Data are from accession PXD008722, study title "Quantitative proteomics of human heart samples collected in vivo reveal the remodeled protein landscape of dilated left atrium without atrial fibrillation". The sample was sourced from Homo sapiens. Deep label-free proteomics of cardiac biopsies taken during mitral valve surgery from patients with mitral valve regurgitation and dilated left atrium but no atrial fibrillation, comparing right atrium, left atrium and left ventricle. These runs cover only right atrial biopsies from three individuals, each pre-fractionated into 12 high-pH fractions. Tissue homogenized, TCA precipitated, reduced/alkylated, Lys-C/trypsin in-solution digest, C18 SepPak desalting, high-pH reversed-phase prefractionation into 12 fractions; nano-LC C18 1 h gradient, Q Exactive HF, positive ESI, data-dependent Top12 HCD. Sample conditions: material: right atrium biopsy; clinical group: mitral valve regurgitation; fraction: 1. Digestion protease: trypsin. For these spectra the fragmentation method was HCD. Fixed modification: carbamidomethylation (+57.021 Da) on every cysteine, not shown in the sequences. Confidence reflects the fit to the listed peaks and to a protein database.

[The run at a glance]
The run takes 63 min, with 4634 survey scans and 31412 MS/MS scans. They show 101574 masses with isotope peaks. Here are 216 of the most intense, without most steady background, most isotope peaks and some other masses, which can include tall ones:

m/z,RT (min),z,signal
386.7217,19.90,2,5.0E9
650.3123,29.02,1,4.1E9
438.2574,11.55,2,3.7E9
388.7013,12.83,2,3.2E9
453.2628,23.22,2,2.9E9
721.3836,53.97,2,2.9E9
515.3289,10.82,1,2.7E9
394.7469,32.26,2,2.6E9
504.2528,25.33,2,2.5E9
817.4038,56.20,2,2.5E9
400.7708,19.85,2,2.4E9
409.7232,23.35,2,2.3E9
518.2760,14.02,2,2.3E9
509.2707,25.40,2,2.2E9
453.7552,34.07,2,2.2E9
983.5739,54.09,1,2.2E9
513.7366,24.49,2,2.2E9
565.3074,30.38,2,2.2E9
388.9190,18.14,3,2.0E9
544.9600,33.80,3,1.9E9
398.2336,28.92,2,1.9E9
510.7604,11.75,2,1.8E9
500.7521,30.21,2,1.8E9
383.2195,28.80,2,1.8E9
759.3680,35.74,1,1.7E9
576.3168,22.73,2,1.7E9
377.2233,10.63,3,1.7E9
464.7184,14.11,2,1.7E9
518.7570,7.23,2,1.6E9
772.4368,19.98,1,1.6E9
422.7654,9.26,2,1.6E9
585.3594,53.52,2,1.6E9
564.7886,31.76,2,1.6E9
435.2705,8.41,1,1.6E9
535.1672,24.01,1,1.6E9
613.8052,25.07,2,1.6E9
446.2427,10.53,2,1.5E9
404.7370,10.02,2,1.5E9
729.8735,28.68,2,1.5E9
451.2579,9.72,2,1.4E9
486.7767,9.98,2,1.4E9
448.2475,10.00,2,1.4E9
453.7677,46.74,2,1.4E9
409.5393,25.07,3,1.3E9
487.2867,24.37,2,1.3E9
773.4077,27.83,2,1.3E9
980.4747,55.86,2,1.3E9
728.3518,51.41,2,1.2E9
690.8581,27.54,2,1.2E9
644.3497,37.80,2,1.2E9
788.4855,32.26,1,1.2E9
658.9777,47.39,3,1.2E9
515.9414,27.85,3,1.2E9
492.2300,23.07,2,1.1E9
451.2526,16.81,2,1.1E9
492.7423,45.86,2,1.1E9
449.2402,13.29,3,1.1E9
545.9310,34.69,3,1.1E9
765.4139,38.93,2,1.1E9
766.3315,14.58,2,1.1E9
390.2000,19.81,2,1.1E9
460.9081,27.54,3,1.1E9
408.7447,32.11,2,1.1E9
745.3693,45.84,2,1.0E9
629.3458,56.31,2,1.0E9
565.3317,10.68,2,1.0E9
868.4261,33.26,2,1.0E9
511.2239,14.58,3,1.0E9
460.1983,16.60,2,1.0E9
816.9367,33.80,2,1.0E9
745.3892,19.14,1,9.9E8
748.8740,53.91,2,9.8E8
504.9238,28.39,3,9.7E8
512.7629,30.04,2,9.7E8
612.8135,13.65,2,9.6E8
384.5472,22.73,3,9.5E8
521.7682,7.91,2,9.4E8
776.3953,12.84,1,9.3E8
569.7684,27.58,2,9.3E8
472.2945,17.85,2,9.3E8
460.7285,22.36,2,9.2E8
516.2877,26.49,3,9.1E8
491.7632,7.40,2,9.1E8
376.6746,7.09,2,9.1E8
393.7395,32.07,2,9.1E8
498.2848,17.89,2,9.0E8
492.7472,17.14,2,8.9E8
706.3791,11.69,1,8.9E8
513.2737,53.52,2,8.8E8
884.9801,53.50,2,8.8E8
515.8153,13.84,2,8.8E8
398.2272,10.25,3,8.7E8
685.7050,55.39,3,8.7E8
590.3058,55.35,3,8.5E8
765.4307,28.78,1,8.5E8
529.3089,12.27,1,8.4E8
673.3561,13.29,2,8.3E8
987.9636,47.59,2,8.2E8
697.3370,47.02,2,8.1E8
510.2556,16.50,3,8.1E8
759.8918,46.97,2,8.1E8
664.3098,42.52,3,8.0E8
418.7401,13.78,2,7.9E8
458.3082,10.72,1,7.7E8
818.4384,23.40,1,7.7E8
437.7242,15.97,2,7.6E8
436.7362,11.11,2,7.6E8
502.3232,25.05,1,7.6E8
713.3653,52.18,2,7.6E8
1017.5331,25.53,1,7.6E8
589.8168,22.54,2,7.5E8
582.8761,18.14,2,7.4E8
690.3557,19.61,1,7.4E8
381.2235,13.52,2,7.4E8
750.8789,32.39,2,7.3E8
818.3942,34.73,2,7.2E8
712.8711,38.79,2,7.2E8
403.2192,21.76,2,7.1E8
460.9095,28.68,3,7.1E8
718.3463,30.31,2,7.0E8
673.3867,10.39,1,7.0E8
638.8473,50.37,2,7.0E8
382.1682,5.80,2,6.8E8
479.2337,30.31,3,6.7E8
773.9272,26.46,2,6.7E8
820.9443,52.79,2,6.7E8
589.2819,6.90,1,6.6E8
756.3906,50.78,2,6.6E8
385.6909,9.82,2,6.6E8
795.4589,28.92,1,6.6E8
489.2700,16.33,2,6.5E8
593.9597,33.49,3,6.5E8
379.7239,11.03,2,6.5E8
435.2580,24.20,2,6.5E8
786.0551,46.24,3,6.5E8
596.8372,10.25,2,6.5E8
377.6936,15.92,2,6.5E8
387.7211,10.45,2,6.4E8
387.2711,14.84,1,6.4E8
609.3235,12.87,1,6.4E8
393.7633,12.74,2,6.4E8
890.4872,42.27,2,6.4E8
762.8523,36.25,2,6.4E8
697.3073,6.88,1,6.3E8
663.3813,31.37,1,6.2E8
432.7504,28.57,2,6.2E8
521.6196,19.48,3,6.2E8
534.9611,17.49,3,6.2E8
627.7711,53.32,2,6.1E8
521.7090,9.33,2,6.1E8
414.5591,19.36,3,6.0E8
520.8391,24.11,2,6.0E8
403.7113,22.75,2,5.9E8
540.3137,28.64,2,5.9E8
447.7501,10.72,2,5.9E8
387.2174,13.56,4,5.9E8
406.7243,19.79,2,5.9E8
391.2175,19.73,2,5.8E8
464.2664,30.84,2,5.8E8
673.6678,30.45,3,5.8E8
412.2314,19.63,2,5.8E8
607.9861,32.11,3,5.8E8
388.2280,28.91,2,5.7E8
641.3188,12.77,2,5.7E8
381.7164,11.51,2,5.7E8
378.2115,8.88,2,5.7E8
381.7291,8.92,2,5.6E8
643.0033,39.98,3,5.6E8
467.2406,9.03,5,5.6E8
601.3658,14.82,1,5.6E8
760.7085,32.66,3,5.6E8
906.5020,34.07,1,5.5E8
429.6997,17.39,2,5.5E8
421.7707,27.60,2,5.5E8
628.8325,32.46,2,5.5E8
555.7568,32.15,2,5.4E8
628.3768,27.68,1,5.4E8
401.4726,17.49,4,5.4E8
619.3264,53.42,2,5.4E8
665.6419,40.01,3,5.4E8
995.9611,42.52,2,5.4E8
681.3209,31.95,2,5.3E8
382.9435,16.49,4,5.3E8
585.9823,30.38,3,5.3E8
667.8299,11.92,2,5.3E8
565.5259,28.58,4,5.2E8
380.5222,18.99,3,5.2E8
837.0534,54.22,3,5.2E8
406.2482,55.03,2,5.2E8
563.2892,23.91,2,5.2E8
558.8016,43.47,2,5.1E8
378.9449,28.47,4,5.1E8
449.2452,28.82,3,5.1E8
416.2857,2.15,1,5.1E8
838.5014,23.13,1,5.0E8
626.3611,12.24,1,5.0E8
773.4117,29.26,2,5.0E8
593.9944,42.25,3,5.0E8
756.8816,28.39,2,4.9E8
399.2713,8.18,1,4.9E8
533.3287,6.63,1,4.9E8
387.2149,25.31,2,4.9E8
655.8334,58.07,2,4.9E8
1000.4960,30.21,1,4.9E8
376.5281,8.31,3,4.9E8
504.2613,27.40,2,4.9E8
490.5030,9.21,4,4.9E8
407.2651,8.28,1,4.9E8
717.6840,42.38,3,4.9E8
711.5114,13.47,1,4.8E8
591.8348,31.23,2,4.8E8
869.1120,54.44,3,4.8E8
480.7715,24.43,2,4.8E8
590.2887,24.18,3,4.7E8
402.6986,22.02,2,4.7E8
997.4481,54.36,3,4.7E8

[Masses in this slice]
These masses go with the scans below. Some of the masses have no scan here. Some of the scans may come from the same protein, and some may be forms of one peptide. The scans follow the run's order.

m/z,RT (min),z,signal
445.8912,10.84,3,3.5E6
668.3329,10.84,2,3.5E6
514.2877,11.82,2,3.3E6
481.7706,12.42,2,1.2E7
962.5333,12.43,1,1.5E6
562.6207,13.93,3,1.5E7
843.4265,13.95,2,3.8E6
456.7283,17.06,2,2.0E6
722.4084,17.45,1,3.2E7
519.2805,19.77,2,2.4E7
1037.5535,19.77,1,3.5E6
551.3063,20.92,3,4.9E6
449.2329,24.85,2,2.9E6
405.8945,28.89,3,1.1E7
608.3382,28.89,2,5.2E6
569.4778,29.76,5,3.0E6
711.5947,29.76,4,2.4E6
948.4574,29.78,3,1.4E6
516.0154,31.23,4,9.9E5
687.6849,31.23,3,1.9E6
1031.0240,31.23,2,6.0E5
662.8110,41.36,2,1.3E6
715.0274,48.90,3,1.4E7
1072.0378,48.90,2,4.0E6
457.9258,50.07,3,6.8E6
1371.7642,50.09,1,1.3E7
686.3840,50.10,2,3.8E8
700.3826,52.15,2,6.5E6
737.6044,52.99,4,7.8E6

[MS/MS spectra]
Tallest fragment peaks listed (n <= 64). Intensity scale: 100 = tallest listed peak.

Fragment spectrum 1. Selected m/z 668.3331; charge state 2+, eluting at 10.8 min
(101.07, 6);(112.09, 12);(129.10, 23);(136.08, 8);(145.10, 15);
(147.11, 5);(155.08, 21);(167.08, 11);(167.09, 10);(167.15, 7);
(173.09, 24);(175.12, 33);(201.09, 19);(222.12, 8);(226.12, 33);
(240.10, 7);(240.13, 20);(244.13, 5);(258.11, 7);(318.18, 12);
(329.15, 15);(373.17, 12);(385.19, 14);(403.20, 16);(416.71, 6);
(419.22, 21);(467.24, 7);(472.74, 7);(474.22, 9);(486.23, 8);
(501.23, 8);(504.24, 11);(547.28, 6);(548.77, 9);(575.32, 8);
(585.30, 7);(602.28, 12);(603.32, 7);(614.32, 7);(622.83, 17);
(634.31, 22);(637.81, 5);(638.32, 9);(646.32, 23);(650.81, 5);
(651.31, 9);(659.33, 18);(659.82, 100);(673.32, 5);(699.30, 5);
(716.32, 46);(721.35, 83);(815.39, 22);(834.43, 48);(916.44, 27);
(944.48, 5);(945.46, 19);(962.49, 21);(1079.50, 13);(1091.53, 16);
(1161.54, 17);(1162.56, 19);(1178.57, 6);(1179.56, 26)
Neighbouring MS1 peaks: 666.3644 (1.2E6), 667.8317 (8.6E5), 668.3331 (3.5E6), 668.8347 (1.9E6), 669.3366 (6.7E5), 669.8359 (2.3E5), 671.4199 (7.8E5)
Fragment annotation: 175.12 [y1 +R], 416.71 [y6(2+)], 467.24 [y7(2+) +T], 548.77 [y8(2+) +Y], 240.13 [b2 +[Gln->pyro-Glu]-QK], 403.20 [b3 +Y], 504.24 [b4 +T], 603.32 [b5 +V], 1161.54 [b9], 474.22 [y3-NH3], 602.28 [y4-NH3], 716.32 [y5-NH3], 815.39 [y6-NH3], 916.44 [y7-NH3], 1079.50 [y8-NH3], 222.12 [b2-H2O], 385.19 [b3-H2O], 486.23 [b4-H2O], 585.30 [b5-H2O], 575.32 [a5], 659.33 [parent-H2O(2+)], 659.82 [parent-NH3(2+)], 101.07 [Q immonium], 112.09 [R-NH3 immonium], 136.08 [Y immonium]
Top candidate: [Gln->pyro-Glu]-QKYTVNQCRR
Certainty: 95%
Could also be: none
Source protein: Ceruloplasmin (CP, P00450)
Likely also present: ATAEQISSQTGNK, charge 2, m/z 667.83; its peaks: 147.11 [y1], 173.09 [b2], 244.13 [b3], 318.18 [y3], 373.17 [b4], 419.22 [y4], 501.23 [b5], 547.28 [y5], 614.32 [b6], 634.31 [y6], 721.35 [y7], 834.43 [y8], 962.49 [y9], 1091.53 [y10], 1162.56 [y11]

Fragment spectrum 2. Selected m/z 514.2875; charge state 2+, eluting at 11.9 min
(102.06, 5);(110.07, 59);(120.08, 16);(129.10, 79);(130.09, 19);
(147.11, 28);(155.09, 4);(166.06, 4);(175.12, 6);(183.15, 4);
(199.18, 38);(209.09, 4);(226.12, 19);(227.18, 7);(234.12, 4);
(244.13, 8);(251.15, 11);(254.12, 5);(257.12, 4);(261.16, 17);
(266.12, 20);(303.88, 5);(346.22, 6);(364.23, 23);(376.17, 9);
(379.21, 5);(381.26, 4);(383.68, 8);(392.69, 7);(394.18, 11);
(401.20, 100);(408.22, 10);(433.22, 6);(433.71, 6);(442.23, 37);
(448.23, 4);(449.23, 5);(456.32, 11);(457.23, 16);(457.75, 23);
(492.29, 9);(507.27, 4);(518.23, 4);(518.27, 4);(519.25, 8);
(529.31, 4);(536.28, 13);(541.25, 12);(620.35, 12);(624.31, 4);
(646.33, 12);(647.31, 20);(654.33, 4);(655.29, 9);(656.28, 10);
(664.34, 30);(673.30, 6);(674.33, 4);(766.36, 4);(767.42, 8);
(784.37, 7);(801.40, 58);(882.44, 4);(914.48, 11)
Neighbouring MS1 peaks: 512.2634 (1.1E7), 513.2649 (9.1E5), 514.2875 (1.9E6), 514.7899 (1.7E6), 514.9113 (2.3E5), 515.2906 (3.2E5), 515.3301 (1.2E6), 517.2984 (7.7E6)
Fragment annotation: 147.11 [y1 +K], 261.16 [y2 +N], 408.22 [y3 +F], 536.28 [y4 +Q], 664.34 [y5 +Q], 801.40 [y6 +H], 401.20 [y6(2+)], 914.48 [y7 +L], 457.75 [y7(2+)], 227.18 [b2 +IL], 364.23 [b3 +H], 492.29 [b4 +Q], 620.35 [b5 +Q], 767.42 [b6 +F], 129.10 [y1-H2O], 130.09 [y1-NH3], 244.13 [y2-NH3], 518.27 [y4-H2O], 519.25 [y4-NH3], 647.31 [y5-NH3], 784.37 [y6-NH3], 392.69 [y6-NH3(2+)], 449.23 [y7-NH3(2+)], 346.22 [b3-H2O], 199.18 [a2], 251.15 [internal LH], 257.12 [internal QQ], 266.12 [internal HQ], 379.21 [internal LHQ], 394.18 [internal HQQ], 507.27 [internal LHQQ], 518.23 [internal QQFN], 541.25 [internal HQQF], 110.07 [H immonium], 120.08 [F immonium]
Top candidate: ILHQQFNK
Certainty: 99%
Could also be: none
Source protein: Coiled-coil domain-containing protein 141 (CCDC141, Q6ZP82)

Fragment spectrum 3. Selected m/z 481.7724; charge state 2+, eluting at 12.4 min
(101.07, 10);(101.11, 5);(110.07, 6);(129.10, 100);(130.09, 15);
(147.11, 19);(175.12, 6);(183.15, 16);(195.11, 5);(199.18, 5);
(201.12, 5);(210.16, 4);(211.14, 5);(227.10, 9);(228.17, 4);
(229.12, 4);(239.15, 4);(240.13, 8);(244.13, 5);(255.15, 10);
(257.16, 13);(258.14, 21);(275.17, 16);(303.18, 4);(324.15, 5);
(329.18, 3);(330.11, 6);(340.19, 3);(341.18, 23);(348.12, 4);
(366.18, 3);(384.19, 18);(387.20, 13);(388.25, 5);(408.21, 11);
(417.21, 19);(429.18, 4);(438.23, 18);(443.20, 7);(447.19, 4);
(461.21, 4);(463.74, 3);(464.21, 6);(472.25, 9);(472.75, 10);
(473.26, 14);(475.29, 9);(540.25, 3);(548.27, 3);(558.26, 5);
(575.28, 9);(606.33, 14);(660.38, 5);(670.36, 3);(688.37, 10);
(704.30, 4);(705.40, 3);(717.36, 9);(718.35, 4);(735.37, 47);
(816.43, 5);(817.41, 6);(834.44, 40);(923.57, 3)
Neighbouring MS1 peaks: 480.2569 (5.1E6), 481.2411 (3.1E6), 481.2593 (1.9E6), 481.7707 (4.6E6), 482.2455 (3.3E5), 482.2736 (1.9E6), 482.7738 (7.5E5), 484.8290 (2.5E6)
Fragment annotation: 147.11 [y1 +K], 275.17 [y2 +Q], 388.25 [y3 +I], 475.29 [y4 +S], 606.33 [y5 +M], 735.37 [y6 +E], 834.44 [y7 +V], 228.17 [b2 +KV], 575.28 [b5 +EMS], 688.37 [b6 +I], 816.43 [b7 +Q], 129.10 [y1-H2O], 130.09 [y1-NH3], 257.16 [y2-H2O], 258.14 [y2-NH3], 717.36 [y6-H2O], 718.35 [y6-NH3], 817.41 [y7-NH3], 210.16 [b2-H2O], 211.14 [b2-NH3], 340.19 [b3-NH3], 558.26 [b5-NH3], 670.36 [b6-H2O], 101.11 [a1], 660.38 [a6], 473.26 [parent-NH3(2+)], 201.12 [internal SI], 229.12 [internal VE], 329.18 [internal SIQ], 330.11 [internal EMS-H2O], 348.12 [internal EMS], 447.19 [internal VEMS], 461.21 [internal EMSI], 101.07 [Q immonium]
Top candidate: KVEMSIQK
Certainty: 99%
Could also be: none
Source protein: Coiled-coil domain-containing protein 141 (CCDC141, Q6ZP82)

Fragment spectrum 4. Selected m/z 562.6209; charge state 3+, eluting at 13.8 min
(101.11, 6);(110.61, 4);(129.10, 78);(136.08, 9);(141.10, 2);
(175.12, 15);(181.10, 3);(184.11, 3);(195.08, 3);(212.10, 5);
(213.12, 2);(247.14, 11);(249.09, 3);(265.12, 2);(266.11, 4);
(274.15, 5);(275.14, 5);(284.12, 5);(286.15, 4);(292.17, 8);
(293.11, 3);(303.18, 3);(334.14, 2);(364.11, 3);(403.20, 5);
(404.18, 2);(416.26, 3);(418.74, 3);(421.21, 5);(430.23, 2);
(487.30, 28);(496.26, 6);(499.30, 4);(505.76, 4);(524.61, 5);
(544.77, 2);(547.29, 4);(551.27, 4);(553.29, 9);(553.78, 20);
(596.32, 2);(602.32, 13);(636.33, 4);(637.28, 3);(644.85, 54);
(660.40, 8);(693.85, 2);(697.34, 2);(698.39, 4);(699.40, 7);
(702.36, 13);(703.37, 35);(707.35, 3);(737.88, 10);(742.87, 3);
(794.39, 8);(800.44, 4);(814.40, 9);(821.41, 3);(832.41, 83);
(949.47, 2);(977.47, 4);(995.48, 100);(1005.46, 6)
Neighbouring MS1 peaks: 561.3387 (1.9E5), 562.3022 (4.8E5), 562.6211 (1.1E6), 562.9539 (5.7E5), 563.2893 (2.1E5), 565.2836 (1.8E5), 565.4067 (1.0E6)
Fragment annotation: 175.12 [y1 +R], 496.26 [y4 +PSH], 697.34 [y6 +SN], 794.39 [y7 +P], 596.32 [y10(2+) +QRI], 644.85 [y11(2+) +P], 702.36 [y12(2+) +D], 737.88 [y13(2+) +A], 524.61 [y14(3+) +P], 212.10 [b2 +NP], 636.33 [y11-NH3(2+)], 693.85 [y12-NH3(2+)], 195.08 [b2-NH3], 266.11 [b3-NH3], 184.11 [a2]
Top candidate: NPADPQRIPSNPSHR
Certainty: 99%
Could also be: none
Source protein: EGF-containing fibulin-like extracellular matrix protein 1 (EFEMP1, Q12805)

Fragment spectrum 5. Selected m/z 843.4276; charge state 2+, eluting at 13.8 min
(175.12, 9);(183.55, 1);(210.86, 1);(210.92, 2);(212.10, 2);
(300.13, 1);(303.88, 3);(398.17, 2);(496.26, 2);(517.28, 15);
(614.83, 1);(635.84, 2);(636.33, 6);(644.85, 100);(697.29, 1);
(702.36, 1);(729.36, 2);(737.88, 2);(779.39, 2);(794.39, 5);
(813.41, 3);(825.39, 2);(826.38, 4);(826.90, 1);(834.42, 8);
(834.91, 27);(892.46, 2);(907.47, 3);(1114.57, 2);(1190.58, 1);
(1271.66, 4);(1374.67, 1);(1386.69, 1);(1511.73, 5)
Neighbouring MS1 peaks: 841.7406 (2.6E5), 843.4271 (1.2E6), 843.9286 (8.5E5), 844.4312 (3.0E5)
The same neutral mass as scan 4, in a different charge state and at about the same time. The peaks in common include that scan's b2, y1, y4, y7, y11(2+), y12(2+) and y13(2+).
Fragment annotation: 175.12 [y1 +R], 496.26 [y4 +PSH], 794.39 [y7 +PSN], 907.47 [y8 +I], 644.85 [y11(2+) +PQR], 702.36 [y12(2+) +D], 737.88 [y13(2+) +A], 212.10 [b2 +NP], 398.17 [b4 +AD], 892.46 [b8], 1190.58 [b11 +PSN], 1374.67 [b13 +PS], 1511.73 [b14 +H], 1271.66 [y11-NH3], 635.84 [y11-H2O(2+)], 636.33 [y11-NH3(2+)], 1386.69 [y12-NH3], 729.36 [y13-NH3(2+)], 834.42 [parent-H2O(2+)], 834.91 [parent-NH3(2+)]
Top candidate: NPADPQRIPSNPSHR
Certainty: 99%
Could also be: none
Source protein: EGF-containing fibulin-like extracellular matrix protein 1 (EFEMP1, Q12805)

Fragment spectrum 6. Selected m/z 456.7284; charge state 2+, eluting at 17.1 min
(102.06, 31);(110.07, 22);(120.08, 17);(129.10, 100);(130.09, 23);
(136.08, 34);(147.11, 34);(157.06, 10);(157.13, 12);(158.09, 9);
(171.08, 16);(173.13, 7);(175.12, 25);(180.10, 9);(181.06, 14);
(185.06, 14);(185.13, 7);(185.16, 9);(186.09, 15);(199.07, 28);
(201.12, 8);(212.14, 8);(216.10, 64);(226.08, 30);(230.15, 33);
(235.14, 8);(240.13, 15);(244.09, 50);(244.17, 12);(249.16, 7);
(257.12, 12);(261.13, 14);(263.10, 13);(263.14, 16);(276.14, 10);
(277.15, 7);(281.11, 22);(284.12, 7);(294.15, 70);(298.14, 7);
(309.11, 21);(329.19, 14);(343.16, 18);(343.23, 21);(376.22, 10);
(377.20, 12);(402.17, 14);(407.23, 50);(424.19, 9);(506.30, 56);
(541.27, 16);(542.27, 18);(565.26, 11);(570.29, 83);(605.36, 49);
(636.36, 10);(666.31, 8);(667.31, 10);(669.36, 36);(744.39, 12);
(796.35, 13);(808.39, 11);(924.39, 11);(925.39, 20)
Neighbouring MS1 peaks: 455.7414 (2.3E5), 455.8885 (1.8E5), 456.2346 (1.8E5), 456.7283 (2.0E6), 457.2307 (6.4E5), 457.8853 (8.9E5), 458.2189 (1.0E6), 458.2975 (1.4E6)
Fragment annotation: 147.11 [y1 +K], 294.15 [y2 +M[Oxidation]], 407.23 [y3 +L], 570.29 [y4 +Y], 669.36 [y5 +V], 244.09 [b2 +NE], 343.16 [b3 +V], 129.10 [y1-H2O], 130.09 [y1-NH3], 230.15 [y2-CH4SO], 276.14 [y2-H2O], 343.23 [y3-CH4SO], 506.30 [y4-CH4SO], 605.36 [y5-CH4SO], 226.08 [b2-H2O], 216.10 [a2], 376.22 [internal VYL], 424.19 [internal YLM[Oxidation]], 102.06 [E immonium], 136.08 [Y immonium]
Top candidate: NEVYLM[Oxidation]K
Certainty: 99%
Could also be: none
Source protein: Coiled-coil domain-containing protein 141 (CCDC141, Q6ZP82)
Likely also present: LAEKEETGMAMR, charge 3, m/z 455.89; its peaks: 175.12 [y1], 185.13 [b2], 377.20 [y3], 565.26 [y5], 666.31 [y6], 924.39 [y8]

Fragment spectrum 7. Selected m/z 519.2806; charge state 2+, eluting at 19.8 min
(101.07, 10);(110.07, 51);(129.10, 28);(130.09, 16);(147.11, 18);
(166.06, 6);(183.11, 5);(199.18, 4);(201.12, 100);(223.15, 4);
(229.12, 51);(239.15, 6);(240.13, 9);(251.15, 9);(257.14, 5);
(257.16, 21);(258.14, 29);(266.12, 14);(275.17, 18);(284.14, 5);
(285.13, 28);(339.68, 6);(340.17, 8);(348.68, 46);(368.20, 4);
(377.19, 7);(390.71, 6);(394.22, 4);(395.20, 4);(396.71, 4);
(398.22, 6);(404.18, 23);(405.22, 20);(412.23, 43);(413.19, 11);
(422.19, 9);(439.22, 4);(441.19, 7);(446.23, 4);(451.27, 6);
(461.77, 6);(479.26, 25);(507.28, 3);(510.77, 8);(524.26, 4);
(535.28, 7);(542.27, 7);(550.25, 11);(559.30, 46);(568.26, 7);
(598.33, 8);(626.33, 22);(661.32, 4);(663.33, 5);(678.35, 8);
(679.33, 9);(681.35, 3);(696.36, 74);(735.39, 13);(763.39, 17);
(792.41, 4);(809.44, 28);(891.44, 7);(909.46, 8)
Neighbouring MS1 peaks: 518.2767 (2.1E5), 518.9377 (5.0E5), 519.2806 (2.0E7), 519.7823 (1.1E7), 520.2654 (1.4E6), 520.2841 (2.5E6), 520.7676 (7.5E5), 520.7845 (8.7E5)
Fragment annotation: 147.11 [y1 +K], 275.17 [y2 +Q], 412.23 [y3 +H], 559.30 [y4 +F], 696.36 [y5 +H], 348.68 [y5(2+)], 809.44 [y6 +I], 405.22 [y6(2+)], 461.77 [y7(2+) +L], 229.12 [b2 +DL], 479.26 [b4 +IH], 240.13 [b4(2+)], 626.33 [b5 +F], 763.39 [b6 +H], 891.44 [b7 +Q], 446.23 [b7(2+)], 129.10 [y1-H2O], 130.09 [y1-NH3], 257.16 [y2-H2O], 258.14 [y2-NH3], 394.22 [y3-H2O], 395.20 [y3-NH3], 542.27 [y4-NH3], 679.33 [y5-NH3], 340.17 [y5-NH3(2+)], 792.41 [y6-NH3], 396.71 [y6-NH3(2+)], 201.12 [a2], 451.27 [a4], 598.33 [a5], 735.39 [a6], 510.77 [parent-NH3(2+)], 223.15 [internal IH-CO], 251.15 [internal IH], 257.14 [internal HF-CO], 266.12 [internal HQ], 285.13 [internal HF], 398.22 [internal IHF], 413.19 [internal FHQ], 422.19 [internal HFH], 535.28 [internal IHFH], 550.25 [internal HFHQ], 101.07 [Q immonium], 110.07 [H immonium]
Top candidate: DLIHFHQK
Certainty: 99%
Could also be: none
Source protein: Coiled-coil domain-containing protein 141 (CCDC141, Q6ZP82)

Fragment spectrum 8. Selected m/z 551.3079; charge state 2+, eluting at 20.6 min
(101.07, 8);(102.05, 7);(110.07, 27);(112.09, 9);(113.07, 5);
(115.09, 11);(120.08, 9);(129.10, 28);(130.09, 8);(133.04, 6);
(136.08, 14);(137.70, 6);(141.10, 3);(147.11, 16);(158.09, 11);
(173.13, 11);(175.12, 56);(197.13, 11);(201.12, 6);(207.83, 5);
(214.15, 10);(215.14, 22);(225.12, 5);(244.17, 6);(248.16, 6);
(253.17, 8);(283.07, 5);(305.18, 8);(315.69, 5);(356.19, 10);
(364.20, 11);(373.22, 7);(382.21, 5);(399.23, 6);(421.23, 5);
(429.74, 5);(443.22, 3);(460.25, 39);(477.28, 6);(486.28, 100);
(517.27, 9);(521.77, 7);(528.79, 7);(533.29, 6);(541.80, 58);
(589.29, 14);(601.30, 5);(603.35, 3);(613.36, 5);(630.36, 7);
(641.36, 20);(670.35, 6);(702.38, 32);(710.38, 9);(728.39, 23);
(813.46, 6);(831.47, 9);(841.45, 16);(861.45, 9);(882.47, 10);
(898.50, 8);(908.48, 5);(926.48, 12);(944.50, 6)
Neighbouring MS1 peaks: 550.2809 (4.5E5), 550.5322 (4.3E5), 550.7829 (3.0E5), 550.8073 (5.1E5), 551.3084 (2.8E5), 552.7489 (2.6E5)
Fragment annotation: 175.12 [y1 +R], 373.22 [y3 +PT], 460.25 [y4 +S], 589.29 [y5 +E], 702.38 [y6 +L], 429.74 [y7(2+) +R], 486.28 [y8(2+) +L], 399.23 [b3 +ELR], 641.36 [b5 +LE], 728.39 [b6 +S], 158.09 [y1-NH3], 356.19 [y3-NH3], 443.22 [y4-NH3], 841.45 [y7-NH3], 421.23 [y7-NH3(2+)], 477.28 [y8-H2O(2+)], 225.12 [b2-H2O], 382.21 [b3-NH3], 710.38 [b6-H2O], 908.48 [b8-H2O], 102.05 [a1], 215.14 [a2], 613.36 [a5], 541.80 [parent-H2O(2+)], 112.09 [R-NH3 immonium]
Top candidate: ELRLESPTR as its M+1 isotope
Certainty: 99%
Could also be: none
Source protein: Delta-sarcoglycan (SGCD, Q92629)

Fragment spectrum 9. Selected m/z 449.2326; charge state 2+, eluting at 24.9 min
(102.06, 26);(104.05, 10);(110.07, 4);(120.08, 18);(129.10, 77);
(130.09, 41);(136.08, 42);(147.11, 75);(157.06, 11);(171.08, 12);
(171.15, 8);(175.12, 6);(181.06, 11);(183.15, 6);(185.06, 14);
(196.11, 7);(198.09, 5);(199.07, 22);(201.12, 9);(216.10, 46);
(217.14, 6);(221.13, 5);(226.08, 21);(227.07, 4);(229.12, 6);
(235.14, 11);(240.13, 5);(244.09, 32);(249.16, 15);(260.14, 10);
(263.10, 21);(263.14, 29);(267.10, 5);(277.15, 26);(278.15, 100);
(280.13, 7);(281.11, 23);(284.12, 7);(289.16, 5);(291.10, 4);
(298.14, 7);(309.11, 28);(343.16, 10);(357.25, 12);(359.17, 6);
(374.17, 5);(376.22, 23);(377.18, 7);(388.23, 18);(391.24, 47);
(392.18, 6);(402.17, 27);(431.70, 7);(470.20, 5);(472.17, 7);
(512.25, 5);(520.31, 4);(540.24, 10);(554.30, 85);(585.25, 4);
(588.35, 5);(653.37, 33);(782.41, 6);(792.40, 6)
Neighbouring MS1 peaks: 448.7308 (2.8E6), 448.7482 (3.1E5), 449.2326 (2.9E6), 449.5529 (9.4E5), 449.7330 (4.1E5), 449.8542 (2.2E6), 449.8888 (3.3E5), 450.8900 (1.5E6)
Fragment annotation: 147.11 [y1 +K], 278.15 [y2 +M], 391.24 [y3 +L], 554.30 [y4 +Y], 653.37 [y5 +V], 782.41 [y6 +E], 244.09 [b2 +NE], 343.16 [b3 +V], 129.10 [y1-H2O], 130.09 [y1-NH3], 260.14 [y2-H2O], 226.08 [b2-H2O], 227.07 [b2-NH3], 216.10 [a2], 201.12 [internal EV-CO], 229.12 [internal EV], 235.14 [internal VY-CO], 249.16 [internal YL-CO], 263.14 [internal VY], 277.15 [internal YL], 374.17 [internal EVY-H2O], 376.22 [internal VYL], 392.18 [internal EVY], 102.06 [E immonium], 104.05 [M immonium], 136.08 [Y immonium]
Top candidate: NEVYLMK as its M+1 isotope
Certainty: 99%
Could also be: none
Source protein: Coiled-coil domain-containing protein 141 (CCDC141, Q6ZP82)

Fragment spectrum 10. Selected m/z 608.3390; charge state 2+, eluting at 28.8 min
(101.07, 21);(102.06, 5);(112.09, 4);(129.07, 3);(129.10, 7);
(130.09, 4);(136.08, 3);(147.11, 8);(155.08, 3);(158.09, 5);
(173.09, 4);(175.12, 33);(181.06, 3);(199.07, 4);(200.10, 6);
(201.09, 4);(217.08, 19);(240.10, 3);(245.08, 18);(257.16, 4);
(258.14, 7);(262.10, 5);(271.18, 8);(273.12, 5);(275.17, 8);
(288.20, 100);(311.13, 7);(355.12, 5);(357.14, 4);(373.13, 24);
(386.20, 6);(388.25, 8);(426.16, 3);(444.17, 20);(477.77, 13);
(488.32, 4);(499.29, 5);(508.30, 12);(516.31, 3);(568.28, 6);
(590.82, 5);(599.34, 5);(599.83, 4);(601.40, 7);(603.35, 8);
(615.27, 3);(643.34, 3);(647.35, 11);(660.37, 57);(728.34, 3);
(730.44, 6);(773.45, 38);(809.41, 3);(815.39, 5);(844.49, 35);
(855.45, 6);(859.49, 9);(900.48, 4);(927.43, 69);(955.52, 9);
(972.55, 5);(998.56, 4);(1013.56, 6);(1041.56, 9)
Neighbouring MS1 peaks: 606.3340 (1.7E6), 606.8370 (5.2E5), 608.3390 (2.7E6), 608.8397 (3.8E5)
Fragment annotation: 175.12 [y1 +R], 288.20 [y2 +L], 488.32 [y4 +SL], 601.40 [y5 +L], 730.44 [y6 +E], 859.49 [y7 +E], 508.30 [y8(2+) +R], 201.09 [b2 +AE], 615.27 [b5 +REE], 815.39 [b7 +LS], 1041.56 [b9 +LL], 158.09 [y1-NH3], 271.18 [y2-NH3], 998.56 [y8-NH3], 499.29 [y8-H2O(2+)], 173.09 [a2], 1013.56 [a9], 599.34 [parent-H2O(2+)], 599.83 [parent-NH3(2+)], 102.06 [E immonium], 112.09 [R-NH3 immonium]
Top candidate: AEREELSLLR
Certainty: 99%
Could also be: none
Source protein: Coiled-coil domain-containing protein 141 (CCDC141, Q6ZP82)

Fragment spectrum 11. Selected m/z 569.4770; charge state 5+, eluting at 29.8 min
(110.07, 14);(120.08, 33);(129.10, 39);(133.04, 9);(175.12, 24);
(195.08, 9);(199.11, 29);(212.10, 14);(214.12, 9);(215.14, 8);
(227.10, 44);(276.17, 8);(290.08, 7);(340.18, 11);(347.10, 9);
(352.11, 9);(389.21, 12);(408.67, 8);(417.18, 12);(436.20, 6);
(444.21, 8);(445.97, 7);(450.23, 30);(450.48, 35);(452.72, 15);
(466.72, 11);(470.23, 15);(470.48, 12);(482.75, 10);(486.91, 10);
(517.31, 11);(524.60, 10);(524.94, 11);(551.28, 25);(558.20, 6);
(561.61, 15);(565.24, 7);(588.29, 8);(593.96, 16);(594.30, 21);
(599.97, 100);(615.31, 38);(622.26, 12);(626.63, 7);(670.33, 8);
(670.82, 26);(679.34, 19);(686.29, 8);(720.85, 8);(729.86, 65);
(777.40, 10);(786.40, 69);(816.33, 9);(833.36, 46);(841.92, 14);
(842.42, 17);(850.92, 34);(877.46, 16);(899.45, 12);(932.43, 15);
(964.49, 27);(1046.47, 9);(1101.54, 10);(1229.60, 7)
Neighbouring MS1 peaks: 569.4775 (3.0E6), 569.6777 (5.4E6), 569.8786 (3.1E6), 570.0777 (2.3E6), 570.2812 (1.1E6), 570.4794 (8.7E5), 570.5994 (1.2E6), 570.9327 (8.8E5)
Fragment annotation: 175.12 [y1 +R], 389.21 [y3 +VD], 517.31 [y4 +K], 877.46 [y7 +SCL], 964.49 [y8 +S], 482.75 [y8(2+)], 1101.54 [y9 +H], 551.28 [y9(2+)], 1229.60 [y11 +GA], 615.31 [y11(2+)], 679.34 [y12(2+) +Q], 729.86 [y13(2+) +T], 486.91 [y13(3+)], 786.40 [y14(2+) +L], 524.60 [y14(3+)], 850.92 [y15(2+) +E], 899.45 [y16(2+) +P], 599.97 [y16(3+)], 276.17 [b2 +FK], 436.20 [b3 +C], 565.24 [b4 +E], 622.26 [b5 +G], 833.36 [b7 +PN], 417.18 [b7(2+)], 932.43 [b8 +V], 466.72 [b8(2+)], 1046.47 [b9 +N], 670.33 [y12-H2O(2+)], 670.82 [y12-NH3(2+)], 720.85 [y13-H2O(2+)], 777.40 [y14-H2O(2+)], 841.92 [y15-H2O(2+)], 816.33 [b7-NH3], 408.67 [b7-NH3(2+)], 199.11 [internal PE-CO], 212.10 [internal PN], 214.12 [internal NV], 215.14 [internal LT], 227.10 [internal PE], 290.08 [internal CE], 340.18 [internal PEL], 347.10 [internal CEG], 110.07 [H immonium], 120.08 [F immonium], 133.04 [C(cam) immonium], 524.94 [y14(3+) M+1], 842.42 [y15-H2O(2+) M+1]
Top candidate: FKCEGPNVNPELTQGAHSSCLKVDR
Certainty: 99%
Could also be: none
Source protein: Coiled-coil domain-containing protein 141 (CCDC141, Q6ZP82)

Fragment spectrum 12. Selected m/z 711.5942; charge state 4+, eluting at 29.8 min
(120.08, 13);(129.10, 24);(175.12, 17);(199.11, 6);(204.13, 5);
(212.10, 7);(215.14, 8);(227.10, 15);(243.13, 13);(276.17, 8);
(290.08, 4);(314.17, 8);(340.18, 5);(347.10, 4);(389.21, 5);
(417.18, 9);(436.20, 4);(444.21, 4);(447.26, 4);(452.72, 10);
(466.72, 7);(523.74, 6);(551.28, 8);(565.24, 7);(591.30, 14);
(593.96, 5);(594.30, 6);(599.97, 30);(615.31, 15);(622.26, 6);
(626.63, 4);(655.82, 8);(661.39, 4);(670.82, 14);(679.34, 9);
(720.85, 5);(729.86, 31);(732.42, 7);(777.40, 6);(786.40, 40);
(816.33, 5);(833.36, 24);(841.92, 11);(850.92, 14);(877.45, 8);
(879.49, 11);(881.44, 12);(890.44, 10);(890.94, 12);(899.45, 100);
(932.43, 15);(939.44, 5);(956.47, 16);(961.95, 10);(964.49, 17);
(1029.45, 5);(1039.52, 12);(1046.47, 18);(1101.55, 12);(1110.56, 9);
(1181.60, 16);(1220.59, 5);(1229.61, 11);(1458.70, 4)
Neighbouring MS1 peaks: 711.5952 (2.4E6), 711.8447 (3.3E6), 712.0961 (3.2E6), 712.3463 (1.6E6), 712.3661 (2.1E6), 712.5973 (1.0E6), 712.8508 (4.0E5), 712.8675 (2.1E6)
Same neutral mass as scan 11, in a different charge state and at about the same time. Recurring here: scan 11's y11, y11(2+), y12(2+), y13(2+), y14(2+), y15(2+), y16(2+) and y16(3+).
Fragment annotation: 175.12 [y1 +R], 389.21 [y3 +VD], 877.45 [y7], 964.49 [y8 +S], 1101.55 [y9 +H], 551.28 [y9(2+)], 1229.61 [y11 +GA], 615.31 [y11(2+)], 679.34 [y12(2+) +Q], 1458.70 [y13 +T], 729.86 [y13(2+)], 786.40 [y14(2+) +L], 850.92 [y15(2+) +E], 899.45 [y16(2+) +P], 599.97 [y16(3+)], 956.47 [y17(2+) +N], 276.17 [b2 +FK], 436.20 [b3 +C], 565.24 [b4 +E], 622.26 [b5 +G], 833.36 [b7 +PN], 417.18 [b7(2+)], 932.43 [b8 +V], 466.72 [b8(2+)], 1046.47 [b9 +N], 523.74 [b9(2+)], 670.82 [y12-NH3(2+)], 720.85 [y13-H2O(2+)], 777.40 [y14-H2O(2+)], 841.92 [y15-H2O(2+)], 890.44 [y16-H2O(2+)], 890.94 [y16-NH3(2+)], 816.33 [b7-NH3], 1029.45 [b9-NH3], 199.11 [internal PE-CO], 212.10 [internal PN], 215.14 [internal LT], 227.10 [internal PE], 290.08 [internal CE], 340.18 [internal PEL], 347.10 [internal CEG], 120.08 [F immonium]
Top candidate: FKCEGPNVNPELTQGAHSSCLKVDR
Certainty: 99%
Could also be: none
Source protein: Coiled-coil domain-containing protein 141 (CCDC141, Q6ZP82)
Likely also present: IEAACFATIKDGK, charge 2, m/z 712.37; its peaks: 204.13 [y2], 243.13 [b2], 314.17 [b3], 447.26 [y4], 661.39 [y6], 732.42 [y7], 879.49 [y8], 1039.52 [y9], 1110.56 [y10], 1181.60 [y11], 1220.59 [b11]

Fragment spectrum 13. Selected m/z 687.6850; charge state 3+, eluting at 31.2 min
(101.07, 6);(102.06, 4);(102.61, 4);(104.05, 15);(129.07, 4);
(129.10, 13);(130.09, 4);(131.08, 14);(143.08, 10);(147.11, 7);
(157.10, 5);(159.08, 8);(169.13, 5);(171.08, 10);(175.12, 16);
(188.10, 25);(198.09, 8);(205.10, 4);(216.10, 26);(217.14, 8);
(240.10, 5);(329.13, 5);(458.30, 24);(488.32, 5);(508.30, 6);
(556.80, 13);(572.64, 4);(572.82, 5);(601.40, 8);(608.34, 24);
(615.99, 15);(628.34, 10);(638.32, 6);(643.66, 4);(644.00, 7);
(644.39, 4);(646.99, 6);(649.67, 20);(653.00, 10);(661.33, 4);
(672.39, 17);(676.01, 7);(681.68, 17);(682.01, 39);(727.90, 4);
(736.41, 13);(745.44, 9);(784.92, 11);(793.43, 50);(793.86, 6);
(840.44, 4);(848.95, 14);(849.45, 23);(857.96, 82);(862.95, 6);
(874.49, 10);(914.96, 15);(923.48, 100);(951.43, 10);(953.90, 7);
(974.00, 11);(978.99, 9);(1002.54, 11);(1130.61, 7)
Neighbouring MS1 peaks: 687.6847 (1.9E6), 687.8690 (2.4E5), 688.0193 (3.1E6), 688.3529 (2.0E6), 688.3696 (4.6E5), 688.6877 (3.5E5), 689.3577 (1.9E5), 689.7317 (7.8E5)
Compared with scan 10, this peptide measures about 845.37 Da heavier. The peaks in common include that scan's y1, y4, y5 and y8(2+).
Fragment annotation: 175.12 [y1 +R], 488.32 [y4 +SLL], 601.40 [y5 +L], 508.30 [y8(2+) +REE], 572.82 [y9(2+) +E], 608.34 [y10(2+) +A], 672.39 [y11(2+) +K], 736.41 [y12(2+) +Q], 793.43 [y13(2+) +N], 857.96 [y14(2+) +E], 923.48 [y15(2+) +M], 615.99 [y15(3+)], 974.00 [y16(2+) +T], 649.67 [y16(3+)], 216.10 [b2 +NT], 727.90 [y12-NH3(2+)], 784.92 [y13-NH3(2+)], 848.95 [y14-H2O(2+)], 849.45 [y14-NH3(2+)], 914.96 [y15-NH3(2+)], 198.09 [b2-H2O], 329.13 [b3-H2O], 188.10 [a2], 681.68 [parent-H2O(3+)], 682.01 [parent-NH3(3+)], 101.07 [Q immonium], 102.06 [E immonium], 104.05 [M immonium]
Top candidate: NTMENQKAEREELSLLR
Certainty: 99%
Could also be: none
Source protein: Coiled-coil domain-containing protein 141 (CCDC141, Q6ZP82)
Likely also present: IMQQETSVPTLK, charge 2, m/z 687.87; its peaks: 147.11 [y1], 458.30 [y4], 644.39 [y6], 745.44 [y7], 874.49 [y8], 1002.54 [y9], 1130.61 [y10]

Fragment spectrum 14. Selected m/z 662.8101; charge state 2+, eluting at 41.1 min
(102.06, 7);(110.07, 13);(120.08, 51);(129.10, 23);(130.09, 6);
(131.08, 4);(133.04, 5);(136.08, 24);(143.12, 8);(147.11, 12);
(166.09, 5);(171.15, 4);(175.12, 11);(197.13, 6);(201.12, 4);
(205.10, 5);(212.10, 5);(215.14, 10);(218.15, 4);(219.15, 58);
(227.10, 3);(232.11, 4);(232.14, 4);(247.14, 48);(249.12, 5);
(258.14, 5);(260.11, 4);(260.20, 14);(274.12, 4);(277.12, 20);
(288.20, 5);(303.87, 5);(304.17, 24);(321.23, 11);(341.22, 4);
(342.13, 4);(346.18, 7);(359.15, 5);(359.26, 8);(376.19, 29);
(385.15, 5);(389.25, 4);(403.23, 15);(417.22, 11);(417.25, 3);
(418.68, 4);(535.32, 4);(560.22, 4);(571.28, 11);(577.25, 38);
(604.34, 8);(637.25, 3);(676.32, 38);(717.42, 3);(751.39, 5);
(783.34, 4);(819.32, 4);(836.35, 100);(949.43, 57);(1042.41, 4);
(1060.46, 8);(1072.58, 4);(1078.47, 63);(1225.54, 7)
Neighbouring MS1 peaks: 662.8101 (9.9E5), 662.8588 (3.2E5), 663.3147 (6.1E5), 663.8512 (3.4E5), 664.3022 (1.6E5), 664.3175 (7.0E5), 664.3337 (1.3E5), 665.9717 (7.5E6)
Fragment annotation: 175.12 [y1 +R], 232.14 [y2 +G], 346.18 [y3 +N], 417.22 [y4 +A], 577.25 [y5 +C], 676.32 [y6 +V], 836.35 [y7 +C], 418.68 [y7(2+)], 949.43 [y8 +I], 1078.47 [y9 +E], 1225.54 [y10 +F], 247.14 [b2 +VF], 376.19 [b3 +E], 560.22 [y5-NH3], 819.32 [y7-NH3], 1060.46 [y9-H2O], 219.15 [a2], 232.11 [internal CV-CO], 249.12 [internal FE-CO], 260.11 [internal CV], 274.12 [internal IC], 277.12 [internal FE], 102.06 [E immonium], 120.08 [F immonium], 133.04 [C(cam) immonium]
Top candidate: VFEICVCANGR
Certainty: 99%
Could also be: none
Source protein: Delta-sarcoglycan (SGCD, Q92629)

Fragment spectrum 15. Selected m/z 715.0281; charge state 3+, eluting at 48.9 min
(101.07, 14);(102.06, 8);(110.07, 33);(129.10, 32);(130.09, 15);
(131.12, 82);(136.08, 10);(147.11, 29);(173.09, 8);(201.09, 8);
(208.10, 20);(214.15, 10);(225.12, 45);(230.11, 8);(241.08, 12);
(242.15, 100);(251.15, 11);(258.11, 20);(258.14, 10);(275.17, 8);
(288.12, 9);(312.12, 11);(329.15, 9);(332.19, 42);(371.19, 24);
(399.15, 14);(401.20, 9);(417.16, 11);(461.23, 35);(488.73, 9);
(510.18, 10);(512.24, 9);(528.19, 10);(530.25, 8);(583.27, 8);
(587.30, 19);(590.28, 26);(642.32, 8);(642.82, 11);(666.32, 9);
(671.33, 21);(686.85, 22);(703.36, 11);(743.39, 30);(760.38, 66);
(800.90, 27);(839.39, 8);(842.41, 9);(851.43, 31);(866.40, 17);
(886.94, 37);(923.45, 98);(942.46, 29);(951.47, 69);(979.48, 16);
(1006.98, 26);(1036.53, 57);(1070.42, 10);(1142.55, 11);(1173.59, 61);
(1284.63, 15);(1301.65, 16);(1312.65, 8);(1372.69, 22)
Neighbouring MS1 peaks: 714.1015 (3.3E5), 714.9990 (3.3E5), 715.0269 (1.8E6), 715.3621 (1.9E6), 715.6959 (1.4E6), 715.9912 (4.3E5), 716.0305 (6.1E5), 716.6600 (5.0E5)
Fragment annotation: 147.11 [y1 +K], 275.17 [y2 +Q], 332.19 [y3 +G], 461.23 [y4 +E], 590.28 [y5 +E], 703.36 [y6 +L], 760.38 [y7 +G], 923.45 [y8 +Y], 1036.53 [y9 +L], 1173.59 [y10 +H], 587.30 [y10(2+)], 1301.65 [y11 +Q], 1372.69 [y12 +A], 686.85 [y12(2+)], 743.39 [y13(2+) +L], 800.90 [y14(2+) +D], 851.43 [y15(2+) +T], 886.94 [y16(2+) +A], 951.47 [y17(2+) +E], 242.15 [b2 +IQ], 371.19 [b3 +E], 129.10 [y1-H2O], 130.09 [y1-NH3], 258.14 [y2-NH3], 1284.63 [y11-NH3], 642.32 [y11-H2O(2+)], 642.82 [y11-NH3(2+)], 942.46 [y17-H2O(2+)], 1006.98 [y18-NH3(2+)], 225.12 [b2-NH3], 214.15 [a2], 173.09 [internal AT], 201.09 [internal EA], 230.11 [internal QE-CO], 251.15 [internal HL], 258.11 [internal QE], 288.12 [internal ATD], 329.15 [internal QEA], 401.20 [internal ATDL], 417.16 [internal EATD], 101.07 [Q immonium], 102.06 [E immonium], 110.07 [H immonium], 136.08 [Y immonium]
Top candidate: IQEATDLAQHLYGLEEGQK
Certainty: 99%
Could also be: none
Source protein: Coiled-coil domain-containing protein 141 (CCDC141, Q6ZP82)

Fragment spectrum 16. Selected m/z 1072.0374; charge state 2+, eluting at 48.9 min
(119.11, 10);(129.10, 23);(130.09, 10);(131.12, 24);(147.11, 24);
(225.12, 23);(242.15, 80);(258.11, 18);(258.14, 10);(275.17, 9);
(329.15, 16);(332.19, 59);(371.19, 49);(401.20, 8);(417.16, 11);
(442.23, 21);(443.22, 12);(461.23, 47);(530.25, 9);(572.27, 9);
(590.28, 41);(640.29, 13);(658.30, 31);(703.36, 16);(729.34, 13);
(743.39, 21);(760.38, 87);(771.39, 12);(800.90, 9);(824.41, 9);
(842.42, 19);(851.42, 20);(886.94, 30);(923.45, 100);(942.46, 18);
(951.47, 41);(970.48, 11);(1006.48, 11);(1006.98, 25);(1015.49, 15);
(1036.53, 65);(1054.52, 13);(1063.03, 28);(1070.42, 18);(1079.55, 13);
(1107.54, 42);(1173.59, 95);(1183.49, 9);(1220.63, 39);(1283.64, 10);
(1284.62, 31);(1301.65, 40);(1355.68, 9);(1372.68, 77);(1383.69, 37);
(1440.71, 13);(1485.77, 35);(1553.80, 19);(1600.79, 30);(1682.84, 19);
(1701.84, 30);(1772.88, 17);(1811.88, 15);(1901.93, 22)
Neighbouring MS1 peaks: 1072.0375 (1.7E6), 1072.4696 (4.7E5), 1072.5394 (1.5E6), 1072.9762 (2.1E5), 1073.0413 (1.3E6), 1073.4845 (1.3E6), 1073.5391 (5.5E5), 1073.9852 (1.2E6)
Same neutral mass as scan 15, in a different charge state and at about the same time. The peaks in common include that scan's y10, y11, y12, y13(2+), y14(2+), y15(2+), y16(2+) and y17(2+).
Fragment annotation: 147.11 [y1 +K], 275.17 [y2 +Q], 332.19 [y3 +G], 461.23 [y4 +E], 590.28 [y5 +E], 703.36 [y6 +L], 760.38 [y7 +G], 923.45 [y8 +Y], 1036.53 [y9 +L], 1173.59 [y10 +H], 1301.65 [y11 +Q], 1372.68 [y12 +A], 1485.77 [y13 +L], 743.39 [y13(2+)], 1600.79 [y14 +D], 800.90 [y14(2+)], 1701.84 [y15 +T], 851.42 [y15(2+)], 1772.88 [y16 +A], 886.94 [y16(2+)], 1901.93 [y17 +E], 951.47 [y17(2+)], 1015.49 [y18(2+) +Q], 242.15 [b2 +IQ], 371.19 [b3 +E], 442.23 [b4 +A], 658.30 [b6 +TD], 771.39 [b7 +L], 842.42 [b8 +A], 970.48 [b9 +Q], 1107.54 [b10 +H], 1220.63 [b11 +L], 1383.69 [b12 +Y], 1440.71 [b13 +G], 1553.80 [b14 +L], 1682.84 [b15 +E], 1811.88 [b16 +E], 129.10 [y1-H2O], 130.09 [y1-NH3], 258.14 [y2-NH3], 443.22 [y4-H2O], 572.27 [y5-H2O], 1283.64 [y11-H2O], 1284.62 [y11-NH3], 942.46 [y17-H2O(2+)], 1006.48 [y18-H2O(2+)], 1006.98 [y18-NH3(2+)], 225.12 [b2-NH3], 640.29 [b6-H2O], 824.41 [b8-H2O], 1079.55 [a10], 1063.03 [parent-H2O(2+)], 258.11 [internal QE], 329.15 [internal QEA], 401.20 [internal ATDL], 417.16 [internal EATD]
Top candidate: IQEATDLAQHLYGLEEGQK
Certainty: 99%
Could also be: none
Source protein: Coiled-coil domain-containing protein 141 (CCDC141, Q6ZP82)

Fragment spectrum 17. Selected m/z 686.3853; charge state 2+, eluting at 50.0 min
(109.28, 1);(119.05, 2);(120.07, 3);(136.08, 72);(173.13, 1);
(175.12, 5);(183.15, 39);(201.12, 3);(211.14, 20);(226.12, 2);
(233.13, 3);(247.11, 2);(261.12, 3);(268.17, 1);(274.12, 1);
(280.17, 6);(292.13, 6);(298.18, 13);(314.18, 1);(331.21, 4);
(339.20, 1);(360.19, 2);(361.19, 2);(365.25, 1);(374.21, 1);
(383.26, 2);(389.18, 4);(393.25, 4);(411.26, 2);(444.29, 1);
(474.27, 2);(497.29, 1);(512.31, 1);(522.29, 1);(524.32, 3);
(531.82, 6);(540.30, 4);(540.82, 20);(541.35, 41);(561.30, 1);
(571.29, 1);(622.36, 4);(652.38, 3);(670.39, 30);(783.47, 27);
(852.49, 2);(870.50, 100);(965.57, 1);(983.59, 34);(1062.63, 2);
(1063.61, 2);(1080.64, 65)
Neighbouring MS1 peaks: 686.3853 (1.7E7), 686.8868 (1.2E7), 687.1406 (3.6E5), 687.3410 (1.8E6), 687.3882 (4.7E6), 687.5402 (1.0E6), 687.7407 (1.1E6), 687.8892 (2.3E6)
Fragment annotation: 175.12 [y1 +R], 331.21 [y3 +GV], 444.29 [y4 +I], 541.35 [y5 +P], 670.39 [y6 +E], 783.47 [y7 +I], 870.50 [y8 +S], 983.59 [y9 +L], 1080.64 [y10 +P], 540.82 [y10(2+)], 622.36 [y11(2+) +Y], 292.13 [b3 +GAY], 389.18 [b4 +P], 314.18 [y3-NH3], 524.32 [y5-NH3], 652.38 [y6-H2O], 852.49 [y8-H2O], 965.57 [y9-H2O], 1062.63 [y10-H2O], 1063.61 [y10-NH3], 531.82 [y10-H2O(2+)], 274.12 [b3-H2O], 571.29 [b6-H2O], 361.19 [a4], 173.13 [internal LS-CO], 183.15 [internal PL-CO], 201.12 [internal LS], 211.14 [internal PL], 233.13 [internal YP-CO], 261.12 [internal YP], 268.17 [internal PIG], 280.17 [internal PLS-H2O], 298.18 [internal PLS], 374.21 [internal YPL], 411.26 [internal PLSI], 540.30 [internal PLSIE], 136.08 [Y immonium]
Top candidate: GAYPLSIEPIGVR
Certainty: 99%
Could also be: none
Source protein: Ceruloplasmin (CP, P00450)

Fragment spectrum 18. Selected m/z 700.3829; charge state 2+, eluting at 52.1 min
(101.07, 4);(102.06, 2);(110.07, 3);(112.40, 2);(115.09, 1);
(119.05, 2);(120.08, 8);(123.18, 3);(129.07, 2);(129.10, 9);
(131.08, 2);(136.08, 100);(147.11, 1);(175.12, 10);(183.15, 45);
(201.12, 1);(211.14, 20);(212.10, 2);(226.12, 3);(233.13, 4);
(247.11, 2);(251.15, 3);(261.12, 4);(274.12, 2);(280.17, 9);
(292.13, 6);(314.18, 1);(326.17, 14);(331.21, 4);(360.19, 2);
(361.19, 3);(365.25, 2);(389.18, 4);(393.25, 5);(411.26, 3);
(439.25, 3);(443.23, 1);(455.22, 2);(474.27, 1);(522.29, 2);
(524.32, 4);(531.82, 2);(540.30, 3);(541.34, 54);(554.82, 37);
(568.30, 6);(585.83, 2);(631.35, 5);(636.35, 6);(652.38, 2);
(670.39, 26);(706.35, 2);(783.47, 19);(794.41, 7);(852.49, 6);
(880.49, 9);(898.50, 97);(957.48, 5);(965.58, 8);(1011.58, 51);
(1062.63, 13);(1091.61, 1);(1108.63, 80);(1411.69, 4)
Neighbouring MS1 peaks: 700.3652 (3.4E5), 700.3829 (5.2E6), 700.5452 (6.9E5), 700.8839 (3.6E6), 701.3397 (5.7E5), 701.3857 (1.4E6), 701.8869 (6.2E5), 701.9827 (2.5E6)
Against scan 17, this peptide measures about 28.00 Da heavier. Recurring here: that scan's b3, b4, y1, y3, y5, y6 and y7. Shifted by that mass, divided by the ion's charge: scan 17's y8 to 898.50, y9 to 1011.58, y10 to 1108.63, y10(2+) to 554.82, y11(2+) to 636.35.
Fragment annotation: 175.12 [y1 +R], 331.21 [y3 +GV], 541.34 [y5 +PI], 670.39 [y6 +E], 783.47 [y7 +I], 898.50 [y8 +S[Formyl]], 1011.58 [y9 +L], 1108.63 [y10 +P], 554.82 [y10(2+)], 636.35 [y11(2+) +Y], 129.07 [b2 +GA], 292.13 [b3 +Y], 389.18 [b4 +P], 314.18 [y3-NH3], 524.32 [y5-NH3], 652.38 [y6-H2O], 880.49 [y8-H2O], 1091.61 [y10-NH3], 274.12 [b3-H2O], 101.07 [a2], 361.19 [a4], 183.15 [internal PL-CO], 211.14 [internal PL], 233.13 [internal YP-CO], 261.12 [internal YP], 326.17 [internal PLS[Formyl]], 439.25 [internal PLS[Formyl]I], 568.30 [internal PLS[Formyl]IE], 102.06 [E immonium], 136.08 [Y immonium]
Top candidate: GAYPLS[Formyl]IEPIGVR
Certainty: 90%
Could also be: none
Source protein: Ceruloplasmin (CP, P00450)

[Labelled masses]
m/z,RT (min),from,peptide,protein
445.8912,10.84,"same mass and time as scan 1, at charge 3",[Gln->pyro-Glu]-QKYTVNQCRR,CP
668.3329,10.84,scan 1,[Gln->pyro-Glu]-QKYTVNQCRR,CP
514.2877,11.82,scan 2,ILHQQFNK,CCDC141
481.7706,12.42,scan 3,KVEMSIQK,CCDC141
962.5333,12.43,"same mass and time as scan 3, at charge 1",KVEMSIQK,CCDC141
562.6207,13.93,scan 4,NPADPQRIPSNPSHR,EFEMP1
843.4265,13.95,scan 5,NPADPQRIPSNPSHR,EFEMP1
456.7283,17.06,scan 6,NEVYLM[Oxidation]K,CCDC141
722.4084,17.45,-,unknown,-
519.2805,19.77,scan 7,DLIHFHQK,CCDC141
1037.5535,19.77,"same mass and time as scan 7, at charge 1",DLIHFHQK,CCDC141
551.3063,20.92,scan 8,ELRLESPTR as its M+1 isotope,SGCD
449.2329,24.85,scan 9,NEVYLMK as its M+1 isotope,CCDC141
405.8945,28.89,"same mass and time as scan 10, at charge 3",AEREELSLLR,CCDC141
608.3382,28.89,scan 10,AEREELSLLR,CCDC141
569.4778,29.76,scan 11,FKCEGPNVNPELTQGAHSSCLKVDR,CCDC141
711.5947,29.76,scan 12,FKCEGPNVNPELTQGAHSSCLKVDR,CCDC141
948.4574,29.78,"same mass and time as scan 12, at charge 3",FKCEGPNVNPELTQGAHSSCLKVDR,CCDC141
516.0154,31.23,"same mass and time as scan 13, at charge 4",NTMENQKAEREELSLLR,CCDC141
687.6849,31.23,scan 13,NTMENQKAEREELSLLR,CCDC141
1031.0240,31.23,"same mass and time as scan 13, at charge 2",NTMENQKAEREELSLLR,CCDC141
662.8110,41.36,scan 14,VFEICVCANGR,SGCD
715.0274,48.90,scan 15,IQEATDLAQHLYGLEEGQK,CCDC141
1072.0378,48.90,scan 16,IQEATDLAQHLYGLEEGQK,CCDC141
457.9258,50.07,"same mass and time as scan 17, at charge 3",GAYPLSIEPIGVR,CP
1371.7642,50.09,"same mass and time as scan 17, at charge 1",GAYPLSIEPIGVR,CP
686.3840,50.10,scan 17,GAYPLSIEPIGVR,CP
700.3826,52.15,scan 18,GAYPLS[Formyl]IEPIGVR,CP
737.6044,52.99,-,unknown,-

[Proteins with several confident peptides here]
- Scans 1, 17 and 18: 2 peptides of Ceruloplasmin (CP, P00450). These scans cover residues 469-481 and 711-720 of its 1065 residues.
- Scans 2, 3, 6, 7, 9, 10, 11, 12, 13, 15 and 16: 8 peptides of Coiled-coil domain-containing protein 141 (CCDC141, Q6ZP82). These scans cover residues 198-222, 469-476, 644-667, 767-774, 1050-1057 and 1070-1088 of its 1530 residues.
- Scans 8 and 14: 2 peptides of Delta-sarcoglycan (SGCD, Q92629). These scans cover residues 189-197 and 259-269 of its 289 residues.